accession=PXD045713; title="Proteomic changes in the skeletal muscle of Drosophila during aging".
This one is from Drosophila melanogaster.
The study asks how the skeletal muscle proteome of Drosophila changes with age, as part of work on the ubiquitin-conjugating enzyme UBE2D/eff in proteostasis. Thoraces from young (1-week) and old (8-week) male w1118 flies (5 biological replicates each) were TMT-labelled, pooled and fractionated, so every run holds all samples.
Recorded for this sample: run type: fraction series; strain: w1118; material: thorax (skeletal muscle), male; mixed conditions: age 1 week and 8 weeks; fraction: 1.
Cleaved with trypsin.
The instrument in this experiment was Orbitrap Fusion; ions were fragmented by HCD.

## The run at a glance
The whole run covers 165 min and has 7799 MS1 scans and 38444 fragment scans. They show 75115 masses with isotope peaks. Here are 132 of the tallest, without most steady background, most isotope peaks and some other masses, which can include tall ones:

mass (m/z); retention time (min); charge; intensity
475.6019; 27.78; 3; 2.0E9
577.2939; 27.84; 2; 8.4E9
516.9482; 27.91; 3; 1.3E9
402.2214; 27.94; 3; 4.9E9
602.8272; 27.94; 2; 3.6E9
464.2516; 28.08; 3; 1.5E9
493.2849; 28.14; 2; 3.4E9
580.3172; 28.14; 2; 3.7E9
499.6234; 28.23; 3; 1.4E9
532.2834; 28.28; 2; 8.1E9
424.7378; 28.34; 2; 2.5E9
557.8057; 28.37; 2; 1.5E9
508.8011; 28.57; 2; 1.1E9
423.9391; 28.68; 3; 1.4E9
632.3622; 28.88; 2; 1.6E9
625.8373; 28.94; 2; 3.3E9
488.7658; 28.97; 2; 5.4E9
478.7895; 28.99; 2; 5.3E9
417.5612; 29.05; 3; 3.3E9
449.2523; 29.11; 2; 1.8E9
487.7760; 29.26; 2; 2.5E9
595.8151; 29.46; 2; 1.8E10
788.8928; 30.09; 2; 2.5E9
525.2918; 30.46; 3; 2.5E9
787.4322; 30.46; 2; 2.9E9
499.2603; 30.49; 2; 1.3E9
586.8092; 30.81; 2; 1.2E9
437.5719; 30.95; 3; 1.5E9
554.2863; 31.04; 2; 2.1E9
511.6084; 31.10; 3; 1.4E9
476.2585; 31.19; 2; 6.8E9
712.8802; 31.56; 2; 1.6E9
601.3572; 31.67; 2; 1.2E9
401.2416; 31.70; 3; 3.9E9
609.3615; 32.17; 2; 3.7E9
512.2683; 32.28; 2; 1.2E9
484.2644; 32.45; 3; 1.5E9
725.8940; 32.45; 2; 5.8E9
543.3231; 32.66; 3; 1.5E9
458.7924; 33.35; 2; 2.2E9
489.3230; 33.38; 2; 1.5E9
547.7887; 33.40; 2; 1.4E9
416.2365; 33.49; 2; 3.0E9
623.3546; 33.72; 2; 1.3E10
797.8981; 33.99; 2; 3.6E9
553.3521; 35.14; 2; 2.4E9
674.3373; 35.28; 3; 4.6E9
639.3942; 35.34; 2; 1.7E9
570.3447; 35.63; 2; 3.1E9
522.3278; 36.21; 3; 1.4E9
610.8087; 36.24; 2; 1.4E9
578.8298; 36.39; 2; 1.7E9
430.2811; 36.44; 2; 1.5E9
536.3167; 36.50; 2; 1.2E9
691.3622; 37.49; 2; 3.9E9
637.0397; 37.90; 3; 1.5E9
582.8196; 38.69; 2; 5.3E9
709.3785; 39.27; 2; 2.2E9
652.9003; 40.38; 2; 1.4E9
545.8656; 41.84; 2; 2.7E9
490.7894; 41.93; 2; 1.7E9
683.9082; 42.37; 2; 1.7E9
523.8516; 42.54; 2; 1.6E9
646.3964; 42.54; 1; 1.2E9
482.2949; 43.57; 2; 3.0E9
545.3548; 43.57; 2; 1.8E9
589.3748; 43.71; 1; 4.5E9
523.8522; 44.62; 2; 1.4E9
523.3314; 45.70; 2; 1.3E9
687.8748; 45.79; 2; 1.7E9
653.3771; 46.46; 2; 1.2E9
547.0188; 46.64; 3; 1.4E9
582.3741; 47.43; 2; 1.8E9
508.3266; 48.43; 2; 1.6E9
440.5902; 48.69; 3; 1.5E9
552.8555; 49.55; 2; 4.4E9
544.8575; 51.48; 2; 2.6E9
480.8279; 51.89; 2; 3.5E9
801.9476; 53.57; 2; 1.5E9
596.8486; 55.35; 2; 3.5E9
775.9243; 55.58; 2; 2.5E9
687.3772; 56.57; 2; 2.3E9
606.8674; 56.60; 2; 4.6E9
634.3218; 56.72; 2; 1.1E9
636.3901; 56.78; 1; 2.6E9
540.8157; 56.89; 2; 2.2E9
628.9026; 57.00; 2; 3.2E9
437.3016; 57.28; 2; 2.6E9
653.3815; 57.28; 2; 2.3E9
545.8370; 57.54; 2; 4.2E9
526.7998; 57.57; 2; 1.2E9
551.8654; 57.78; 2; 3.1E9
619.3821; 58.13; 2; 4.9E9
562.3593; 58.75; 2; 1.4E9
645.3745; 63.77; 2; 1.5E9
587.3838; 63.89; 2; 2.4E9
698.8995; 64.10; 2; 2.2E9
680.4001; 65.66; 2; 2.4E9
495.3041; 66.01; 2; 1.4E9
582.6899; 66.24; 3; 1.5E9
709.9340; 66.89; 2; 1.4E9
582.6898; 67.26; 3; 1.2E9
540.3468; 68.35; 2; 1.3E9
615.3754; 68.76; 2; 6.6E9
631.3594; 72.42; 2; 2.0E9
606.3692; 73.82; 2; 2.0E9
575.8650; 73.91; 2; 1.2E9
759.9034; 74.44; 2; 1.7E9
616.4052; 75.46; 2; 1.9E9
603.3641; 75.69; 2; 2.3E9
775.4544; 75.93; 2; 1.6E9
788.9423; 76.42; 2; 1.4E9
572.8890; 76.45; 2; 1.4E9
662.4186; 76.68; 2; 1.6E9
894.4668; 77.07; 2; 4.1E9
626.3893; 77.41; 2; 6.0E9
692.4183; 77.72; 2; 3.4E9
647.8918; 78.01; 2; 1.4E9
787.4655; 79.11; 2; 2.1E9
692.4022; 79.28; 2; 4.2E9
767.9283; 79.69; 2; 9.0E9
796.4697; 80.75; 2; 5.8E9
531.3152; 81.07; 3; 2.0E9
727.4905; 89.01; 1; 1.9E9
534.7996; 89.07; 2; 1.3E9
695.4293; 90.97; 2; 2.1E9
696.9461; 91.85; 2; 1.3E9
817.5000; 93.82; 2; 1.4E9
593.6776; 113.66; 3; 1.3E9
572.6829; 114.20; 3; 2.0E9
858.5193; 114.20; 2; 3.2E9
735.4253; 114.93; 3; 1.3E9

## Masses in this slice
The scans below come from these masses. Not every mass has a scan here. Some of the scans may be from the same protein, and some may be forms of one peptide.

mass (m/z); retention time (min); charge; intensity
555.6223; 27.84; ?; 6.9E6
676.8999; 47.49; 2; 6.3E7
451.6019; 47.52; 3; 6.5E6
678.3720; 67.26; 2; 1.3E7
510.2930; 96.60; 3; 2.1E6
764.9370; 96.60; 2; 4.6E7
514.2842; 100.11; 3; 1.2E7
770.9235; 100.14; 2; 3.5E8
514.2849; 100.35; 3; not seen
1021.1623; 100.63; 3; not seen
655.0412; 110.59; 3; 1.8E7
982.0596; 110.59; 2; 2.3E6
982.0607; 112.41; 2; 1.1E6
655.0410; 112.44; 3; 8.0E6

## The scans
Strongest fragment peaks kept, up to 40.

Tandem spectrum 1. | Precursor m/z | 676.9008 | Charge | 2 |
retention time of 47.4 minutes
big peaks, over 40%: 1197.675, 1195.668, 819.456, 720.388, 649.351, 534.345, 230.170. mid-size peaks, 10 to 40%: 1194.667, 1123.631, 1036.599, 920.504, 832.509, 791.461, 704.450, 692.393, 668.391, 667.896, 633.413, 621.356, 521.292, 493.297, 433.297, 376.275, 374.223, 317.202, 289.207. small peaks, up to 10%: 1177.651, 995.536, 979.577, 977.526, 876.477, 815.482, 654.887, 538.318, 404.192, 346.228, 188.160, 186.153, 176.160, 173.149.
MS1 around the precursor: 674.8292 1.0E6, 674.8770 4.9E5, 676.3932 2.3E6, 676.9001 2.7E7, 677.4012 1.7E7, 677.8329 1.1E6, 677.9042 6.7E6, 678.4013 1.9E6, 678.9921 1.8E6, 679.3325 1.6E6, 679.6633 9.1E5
Marked peaks: y1 +K[TMT6plex] = 376.275 | y2 +G = 433.297 | y3 +T = 534.345 | y4 +V = 633.413 | y5 +A = 704.450 | y6 +Q = 832.509 | y7 +F = 979.577 | y8 +G = 1036.599 | b1 +[TMT6plex]-S = 317.202 | b2 +G = 374.223 | b3 +F = 521.292 | b4 +Q = 649.351 | b5 +A = 720.388 | b6 +V = 819.456 | b7 +T = 920.504 | b8 +G = 977.526 | y6-NH3 = 815.482 | a1 = 289.207 | a2 = 346.228 | a3 = 493.297 | a4 = 621.356 | a5 = 692.393 | a6 = 791.461 | precursor-H2O++ = 667.896 | precursor-NH3++ = 668.391 | GFQA internal = 404.192 | tag ion = 230.170
Peptide: [TMT6plex]-SGFQAVTGK[TMT6plex]
Match confidence: 99%
From: Eukaryotic translation initiation factor 2 subunit 2 (eIF2beta, P41375)

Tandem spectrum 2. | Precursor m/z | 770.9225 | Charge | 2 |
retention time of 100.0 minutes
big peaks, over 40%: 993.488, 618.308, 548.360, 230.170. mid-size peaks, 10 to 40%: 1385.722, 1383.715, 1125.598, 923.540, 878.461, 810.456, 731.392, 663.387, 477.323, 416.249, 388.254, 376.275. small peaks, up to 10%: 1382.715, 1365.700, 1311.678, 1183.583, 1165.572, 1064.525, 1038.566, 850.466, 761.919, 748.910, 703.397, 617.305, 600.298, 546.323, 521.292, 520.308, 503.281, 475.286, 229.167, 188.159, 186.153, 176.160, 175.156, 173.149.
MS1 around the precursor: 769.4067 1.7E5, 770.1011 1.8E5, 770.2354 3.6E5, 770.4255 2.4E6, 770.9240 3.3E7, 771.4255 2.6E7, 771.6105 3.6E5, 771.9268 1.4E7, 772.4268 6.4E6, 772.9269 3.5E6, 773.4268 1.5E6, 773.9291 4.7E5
Marked peaks: y1 +K[TMT6plex] = 376.275 | y2 +T = 477.323 | y3 +A = 548.360 | y4 +D = 663.387 | y5 +F = 810.456 | y6 +I = 923.540 | y7 +D = 1038.566 | y8 +S = 1125.598 | b1 +[TMT6plex]-W = 416.249 | b2 +S = 503.281 | b3 +D = 618.308 | b4 +I = 731.392 | b5 +F = 878.461 | b6 +D = 993.488 | b7 +A = 1064.525 | b8 +T = 1165.572 | b3-H2O = 600.298 | a1 = 388.254 | a2 = 475.286 | a4 = 703.397 | a5 = 850.466 | precursor-H2O++ = 761.919 | tag ion = 230.170
Peptide: [TMT6plex]-WSDIFDATK[TMT6plex]
Match confidence: 99%
From: Esterase-6 (Est-6, P08171)

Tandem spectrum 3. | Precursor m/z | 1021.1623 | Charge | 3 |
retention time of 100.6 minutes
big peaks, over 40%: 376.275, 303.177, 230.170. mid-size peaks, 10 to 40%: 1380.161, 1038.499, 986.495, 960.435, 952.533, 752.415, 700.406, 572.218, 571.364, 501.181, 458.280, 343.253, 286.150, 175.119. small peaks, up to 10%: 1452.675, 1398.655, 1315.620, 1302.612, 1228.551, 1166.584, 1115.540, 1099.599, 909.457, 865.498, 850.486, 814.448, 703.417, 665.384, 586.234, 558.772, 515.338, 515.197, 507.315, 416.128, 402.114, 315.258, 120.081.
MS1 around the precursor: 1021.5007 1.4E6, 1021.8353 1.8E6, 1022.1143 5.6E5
Marked peaks: y1 +R = 175.119 | y2 +Q = 303.177 | y8 = 960.435 | y9++ +R = 558.772 | y16++ = 909.457 | y18++ +EE = 1038.499 | y23++ = 1302.612 | b1 +[TMT6plex]-L = 343.253 | b2 +D = 458.280 | b3 +L = 571.364 | b4 +E = 700.406 | b5 +N = 814.448 | b7 +GD = 986.495 | b8 +E = 1115.540 | b10 +EA = 1315.620 | b23++ = 1380.161 | y2-NH3 = 286.150 | y10-NH3 = 1228.551 | y12-NH3 = 1398.655 | a1 = 315.258 | Imm-F = 120.081 | tag ion = 230.170
Peptide: [TMT6plex]-LDLENGDEEALFAAVERPSTEQDQR
Match confidence: 90%
From: Ataxin-2 homolog (Atx2, Q8SWR8)

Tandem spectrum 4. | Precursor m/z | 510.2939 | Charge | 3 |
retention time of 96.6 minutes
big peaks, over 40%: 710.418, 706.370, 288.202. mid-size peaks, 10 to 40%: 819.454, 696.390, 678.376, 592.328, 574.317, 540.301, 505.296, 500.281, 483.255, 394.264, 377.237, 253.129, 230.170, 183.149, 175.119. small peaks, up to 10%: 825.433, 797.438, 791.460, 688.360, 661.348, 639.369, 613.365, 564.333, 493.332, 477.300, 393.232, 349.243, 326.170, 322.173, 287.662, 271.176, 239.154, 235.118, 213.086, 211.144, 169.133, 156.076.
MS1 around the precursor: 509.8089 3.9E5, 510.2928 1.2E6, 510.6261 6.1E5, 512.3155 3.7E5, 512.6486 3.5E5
Marked peaks: y1 +R = 175.119 | y2 +L = 288.202 | y4 +PD = 500.281 | y5 +I = 613.365 | y6 +P = 710.418 | b1 +[TMT6plex]-F = 377.237 | b2 +Q = 505.296 | b3 +S = 592.328 | b4 +N = 706.370 | b5 +I = 819.454 | y2-NH3 = 271.176 | y4-NH3 = 483.255 | b3-H2O = 574.317 | b4-H2O = 688.360 | a1 = 349.243 | a2 = 477.300 | a3 = 564.333 | a4 = 678.376 | a5 = 791.460 | IP-CO internal = 183.149 | IP internal = 211.144 | PD internal = 213.086 | IPD internal = 326.170 | tag ion = 230.170
Peptide: [TMT6plex]-FQSNIPIPDLR
Match confidence: 99%
From: GH15894p (cg2736, Q9W0X1)

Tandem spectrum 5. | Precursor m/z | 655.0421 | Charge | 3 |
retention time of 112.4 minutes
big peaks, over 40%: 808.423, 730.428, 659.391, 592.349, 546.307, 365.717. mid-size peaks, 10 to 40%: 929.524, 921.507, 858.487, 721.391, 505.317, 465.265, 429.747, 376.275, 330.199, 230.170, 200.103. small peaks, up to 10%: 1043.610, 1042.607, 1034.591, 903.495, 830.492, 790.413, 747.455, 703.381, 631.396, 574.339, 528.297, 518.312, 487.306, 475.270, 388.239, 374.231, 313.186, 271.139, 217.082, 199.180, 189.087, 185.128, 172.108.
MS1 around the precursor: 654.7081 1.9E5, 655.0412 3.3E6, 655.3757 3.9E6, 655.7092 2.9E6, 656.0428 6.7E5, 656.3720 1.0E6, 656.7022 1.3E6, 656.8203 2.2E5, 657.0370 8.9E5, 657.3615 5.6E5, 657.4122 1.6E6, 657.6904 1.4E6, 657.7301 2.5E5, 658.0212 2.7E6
Marked peaks: y1 +K[TMT6plex] = 376.275 | y2 +E = 505.317 | y3 +S = 592.349 | y4 +E = 721.391 | y5 +S = 808.423 | y6 +L = 921.507 | y7 +L = 1034.591 | b2 +[TMT6plex]-SA = 388.239 | b3 +S = 475.270 | b4 +A = 546.307 | b5 +I = 659.391 | b6 +A = 730.428 | b7 +Q = 858.487 | b8 +A = 929.524 | b9 +L = 1042.607 | y2-H2O = 487.306 | y3-H2O = 574.339 | y4-H2O = 703.381 | y5-H2O = 790.413 | y6-H2O = 903.495 | b4-H2O = 528.297 | a4 = 518.312 | a5 = 631.396 | a7 = 830.492 | AQ-CO internal = 172.108 | AI internal = 185.128 | SE-CO internal = 189.087 | AQ internal = 200.103 | SE internal = 217.082 | AQA internal = 271.139 | IAQ internal = 313.186 | tag ion = 230.170 | b9 isotope = 1043.610
Peptide: [TMT6plex]-SASAIAQALLSESEK[TMT6plex]
Match confidence: 99%
From: Paramyosin, short form (Prm, P35416)

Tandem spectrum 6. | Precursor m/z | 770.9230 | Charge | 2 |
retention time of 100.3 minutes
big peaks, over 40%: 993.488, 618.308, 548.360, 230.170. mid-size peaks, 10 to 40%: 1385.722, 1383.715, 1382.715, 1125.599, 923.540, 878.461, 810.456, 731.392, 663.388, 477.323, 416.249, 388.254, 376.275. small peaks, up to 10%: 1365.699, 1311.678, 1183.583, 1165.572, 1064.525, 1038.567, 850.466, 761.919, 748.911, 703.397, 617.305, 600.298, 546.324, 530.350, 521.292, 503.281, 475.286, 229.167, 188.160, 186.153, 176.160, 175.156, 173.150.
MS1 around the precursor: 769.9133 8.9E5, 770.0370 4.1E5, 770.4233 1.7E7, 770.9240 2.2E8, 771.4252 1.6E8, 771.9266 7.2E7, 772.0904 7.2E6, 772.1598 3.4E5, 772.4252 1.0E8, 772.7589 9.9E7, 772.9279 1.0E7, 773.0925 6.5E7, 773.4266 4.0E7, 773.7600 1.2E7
Same precursor as scan 2 and at about the same time. The peaks in common include that scan's y1, y2, y3, y4, y5, y6, y7 and y8.
Marked peaks: y1 +K[TMT6plex] = 376.275 | y2 +T = 477.323 | y3 +A = 548.360 | y4 +D = 663.388 | y5 +F = 810.456 | y6 +I = 923.540 | y7 +D = 1038.567 | y8 +S = 1125.599 | b1 +[TMT6plex]-W = 416.249 | b2 +S = 503.281 | b3 +D = 618.308 | b4 +I = 731.392 | b5 +F = 878.461 | b6 +D = 993.488 | b7 +A = 1064.525 | b8 +T = 1165.572 | y3-H2O = 530.350 | b3-H2O = 600.298 | a1 = 388.254 | a2 = 475.286 | a4 = 703.397 | a5 = 850.466 | precursor-H2O++ = 761.919 | tag ion = 230.170
Peptide: [TMT6plex]-WSDIFDATK[TMT6plex]
Match confidence: 99%
From: Esterase-6 (Est-6, P08171)

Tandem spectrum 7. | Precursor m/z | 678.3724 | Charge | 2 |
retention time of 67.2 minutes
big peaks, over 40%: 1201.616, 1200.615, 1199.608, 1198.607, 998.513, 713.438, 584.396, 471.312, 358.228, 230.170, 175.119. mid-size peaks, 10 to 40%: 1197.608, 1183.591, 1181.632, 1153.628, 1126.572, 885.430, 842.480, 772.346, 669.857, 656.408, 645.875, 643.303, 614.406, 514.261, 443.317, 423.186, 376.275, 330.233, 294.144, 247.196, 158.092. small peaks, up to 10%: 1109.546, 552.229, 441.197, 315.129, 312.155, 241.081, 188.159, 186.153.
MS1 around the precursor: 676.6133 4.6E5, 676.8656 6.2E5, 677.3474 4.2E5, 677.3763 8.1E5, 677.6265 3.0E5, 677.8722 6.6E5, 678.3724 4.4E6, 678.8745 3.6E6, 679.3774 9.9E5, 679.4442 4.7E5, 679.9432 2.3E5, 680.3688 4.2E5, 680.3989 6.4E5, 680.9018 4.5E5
Marked peaks: y1 +R = 175.119 | y4 +VCH = 514.261 | y5 +E = 643.303 | y6 +E = 772.346 | y7 +L = 885.430 | b2 +[+229.1629]-LQ = 471.312 | b3 +L = 584.396 | b4 +E = 713.438 | b5 +E = 842.480 | b8 +VCH = 1181.632 | y1-NH3 = 158.092 | a2 = 443.317 | a8 = 1153.628 | precursor-NH3++ = 669.857 | tag ion = 230.170
Peptide: [+229.1629]-LQLEEVCHR
Match confidence: 25%
Close rivals: [+229.1629]-QLLEEVCHR, probability 10%
From: GH14578p (Dmel\CG3323, Q9W4E0), if the peptide is right

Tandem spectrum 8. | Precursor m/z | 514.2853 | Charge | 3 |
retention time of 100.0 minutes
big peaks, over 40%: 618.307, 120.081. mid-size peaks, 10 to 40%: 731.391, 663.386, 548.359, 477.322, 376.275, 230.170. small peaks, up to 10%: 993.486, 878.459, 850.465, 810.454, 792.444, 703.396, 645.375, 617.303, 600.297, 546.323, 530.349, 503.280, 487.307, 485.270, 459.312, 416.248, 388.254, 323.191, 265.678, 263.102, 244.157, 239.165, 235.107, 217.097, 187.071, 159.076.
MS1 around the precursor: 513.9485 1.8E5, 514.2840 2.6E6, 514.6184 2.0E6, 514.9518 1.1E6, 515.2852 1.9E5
Same neutral mass as scan 6, in a different charge state and at about the same time. Recurring here: scan 6's b4, b5, b6, y1, y2, y3, y4 and y5.
Marked peaks: y1 +K[TMT6plex] = 376.275 | y2 +T = 477.322 | y2++ = 239.165 | y3 +A = 548.359 | y4 +D = 663.386 | y5 +F = 810.454 | b1 +[TMT6plex]-W = 416.248 | b2 +S = 503.280 | b3 +D = 618.307 | b4 +I = 731.391 | b5 +F = 878.459 | b6 +D = 993.486 | y2-H2O = 459.312 | y3-H2O = 530.349 | y3-H2O++ = 265.678 | y4-H2O = 645.375 | y4-H2O++ = 323.191 | y5-H2O = 792.444 | b2-H2O = 485.270 | b3-H2O = 600.297 | a1 = 388.254 | a4 = 703.396 | a5 = 850.465 | DA-CO internal = 159.076 | DA internal = 187.071 | FD-CO internal = 235.107 | FD internal = 263.102 | Imm-F = 120.081 | tag ion = 230.170
Peptide: [TMT6plex]-WSDIFDATK[TMT6plex]
Match confidence: 99%
From: Esterase-6 (Est-6, P08171)

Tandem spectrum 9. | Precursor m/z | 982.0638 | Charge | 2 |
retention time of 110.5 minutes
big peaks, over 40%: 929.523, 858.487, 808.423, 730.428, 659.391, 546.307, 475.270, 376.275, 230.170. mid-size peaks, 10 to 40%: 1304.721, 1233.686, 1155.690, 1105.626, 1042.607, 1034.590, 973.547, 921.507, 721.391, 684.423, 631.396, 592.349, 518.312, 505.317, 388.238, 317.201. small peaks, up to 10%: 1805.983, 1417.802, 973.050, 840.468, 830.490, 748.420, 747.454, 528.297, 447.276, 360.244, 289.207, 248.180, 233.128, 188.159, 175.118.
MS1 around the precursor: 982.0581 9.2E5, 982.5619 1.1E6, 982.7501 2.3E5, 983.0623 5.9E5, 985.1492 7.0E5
The same neutral mass as scan 5, in a different charge state, but 2 min earlier. Recurring here: scan 5's b9, y1, y2, y3, y4, y5, y6 and y7.
Marked peaks: y1 +K[TMT6plex] = 376.275 | y2 +E = 505.317 | y3 +S = 592.349 | y4 +E = 721.391 | y5 +S = 808.423 | y6 +L = 921.507 | y7 +L = 1034.590 | y8 +A = 1105.626 | y9 +Q = 1233.686 | y10 +A = 1304.721 | y11 +I = 1417.802 | b1 +[TMT6plex]-S = 317.201 | b2 +A = 388.238 | b3 +S = 475.270 | b4 +A = 546.307 | b5 +I = 659.391 | b6 +A = 730.428 | b7 +Q = 858.487 | b8 +A = 929.523 | b9 +L = 1042.607 | b10 +L = 1155.690 | b4-H2O = 528.297 | b7-H2O = 840.468 | a1 = 289.207 | a2 = 360.244 | a3 = 447.276 | a4 = 518.312 | a5 = 631.396 | a7 = 830.490 | precursor-H2O++ = 973.050 | precursor-NH3++ = 973.547 | tag ion = 230.170
Peptide: [TMT6plex]-SASAIAQALLSESEK[TMT6plex]
Match confidence: 90%
From: Paramyosin, short form (Prm, P35416)

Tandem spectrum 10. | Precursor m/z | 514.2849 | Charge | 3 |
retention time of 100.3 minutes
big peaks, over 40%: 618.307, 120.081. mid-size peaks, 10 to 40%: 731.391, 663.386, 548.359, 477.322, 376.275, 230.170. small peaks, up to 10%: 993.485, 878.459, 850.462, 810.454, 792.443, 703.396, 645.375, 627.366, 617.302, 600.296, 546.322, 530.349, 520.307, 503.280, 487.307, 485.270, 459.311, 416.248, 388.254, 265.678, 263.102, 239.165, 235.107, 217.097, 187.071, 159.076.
Same precursor as scan 8 and at about the same time. Recurring here: scan 8's b5, b6, y1, y2, y2++, y3, y4 and y5.
Marked peaks: y1 +K[TMT6plex] = 376.275 | y2 +T = 477.322 | y2++ = 239.165 | y3 +A = 548.359 | y4 +D = 663.386 | y5 +F = 810.454 | b1 +[TMT6plex]-W = 416.248 | b2 +S = 503.280 | b3 +D = 618.307 | b4 +I = 731.391 | b5 +F = 878.459 | b6 +D = 993.485 | y2-H2O = 459.311 | y3-H2O = 530.349 | y3-H2O++ = 265.678 | y4-H2O = 645.375 | y5-H2O = 792.443 | b2-H2O = 485.270 | b3-H2O = 600.296 | a1 = 388.254 | a4 = 703.396 | a5 = 850.462 | DA-CO internal = 159.076 | DA internal = 187.071 | FD-CO internal = 235.107 | FD internal = 263.102 | Imm-F = 120.081 | tag ion = 230.170
Peptide: [TMT6plex]-WSDIFDATK[TMT6plex]
Match confidence: 99%
From: Esterase-6 (Est-6, P08171)

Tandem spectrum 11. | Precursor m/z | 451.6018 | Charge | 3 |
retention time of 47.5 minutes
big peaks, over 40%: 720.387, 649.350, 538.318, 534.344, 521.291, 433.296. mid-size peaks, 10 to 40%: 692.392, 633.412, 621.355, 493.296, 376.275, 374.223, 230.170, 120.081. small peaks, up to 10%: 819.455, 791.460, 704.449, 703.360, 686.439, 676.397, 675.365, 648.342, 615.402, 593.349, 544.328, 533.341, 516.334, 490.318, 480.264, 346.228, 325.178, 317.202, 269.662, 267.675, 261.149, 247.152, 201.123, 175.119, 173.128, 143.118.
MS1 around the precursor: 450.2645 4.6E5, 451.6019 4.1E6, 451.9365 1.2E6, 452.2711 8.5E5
Same neutral mass as scan 1, at another charge and at about the same time. The peaks in common include scan 1's b4, b5, b6, y1, y2, y3, y4 and y5.
Marked peaks: y1 +K[TMT6plex] = 376.275 | y2 +G = 433.296 | y3 +T = 534.344 | y3++ = 267.675 | y4 +V = 633.412 | y5 +A = 704.449 | b1 +[TMT6plex]-S = 317.202 | b2 +G = 374.223 | b3 +F = 521.291 | b4 +Q = 649.350 | b5 +A = 720.387 | b6 +V = 819.455 | y3-H2O = 516.334 | y4-H2O = 615.402 | y5-H2O = 686.439 | b5-NH3 = 703.360 | a2 = 346.228 | a3 = 493.296 | a4 = 621.355 | a5 = 692.392 | a6 = 791.460 | VT-CO internal = 173.128 | VT internal = 201.123 | Imm-F = 120.081 | tag ion = 230.170
Peptide: [TMT6plex]-SGFQAVTGK[TMT6plex]
Match confidence: 99%
From: Eukaryotic translation initiation factor 2 subunit 2 (eIF2beta, P41375)

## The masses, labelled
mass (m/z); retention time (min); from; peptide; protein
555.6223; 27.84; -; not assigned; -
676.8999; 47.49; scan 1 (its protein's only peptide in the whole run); [TMT6plex]-SGFQAVTGK[TMT6plex]; eIF2beta (rests on one peptide)
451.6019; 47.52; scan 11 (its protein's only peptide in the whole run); [TMT6plex]-SGFQAVTGK[TMT6plex]; eIF2beta (rests on one peptide)
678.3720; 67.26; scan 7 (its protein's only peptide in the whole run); [+229.1629]-LQLEEVCHR (only a guess); GH14578p (Q9W4E0), if the peptide is right (rests on one peptide)
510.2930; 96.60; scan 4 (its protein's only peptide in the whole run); [TMT6plex]-FQSNIPIPDLR; GH15894p (Q9W0X1) (rests on one peptide)
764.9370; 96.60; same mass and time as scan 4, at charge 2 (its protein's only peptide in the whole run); [TMT6plex]-FQSNIPIPDLR; GH15894p (Q9W0X1) (rests on one peptide)
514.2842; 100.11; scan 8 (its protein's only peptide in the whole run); [TMT6plex]-WSDIFDATK[TMT6plex]; Est-6 (rests on one peptide)
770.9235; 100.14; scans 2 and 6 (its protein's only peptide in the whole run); [TMT6plex]-WSDIFDATK[TMT6plex]; Est-6 (rests on one peptide)
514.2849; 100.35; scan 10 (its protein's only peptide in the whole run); [TMT6plex]-WSDIFDATK[TMT6plex]; Est-6 (rests on one peptide)
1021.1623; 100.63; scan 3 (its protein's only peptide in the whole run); [TMT6plex]-LDLENGDEEALFAAVERPSTEQDQR; Atx2 (rests on one peptide)
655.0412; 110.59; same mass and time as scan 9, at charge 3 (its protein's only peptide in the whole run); [TMT6plex]-SASAIAQALLSESEK[TMT6plex]; Prm (rests on one peptide)
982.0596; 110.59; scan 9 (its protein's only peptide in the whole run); [TMT6plex]-SASAIAQALLSESEK[TMT6plex]; Prm (rests on one peptide)
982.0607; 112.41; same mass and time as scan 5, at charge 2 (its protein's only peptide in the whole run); [TMT6plex]-SASAIAQALLSESEK[TMT6plex]; Prm (rests on one peptide)
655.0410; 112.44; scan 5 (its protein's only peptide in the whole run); [TMT6plex]-SASAIAQALLSESEK[TMT6plex]; Prm (rests on one peptide)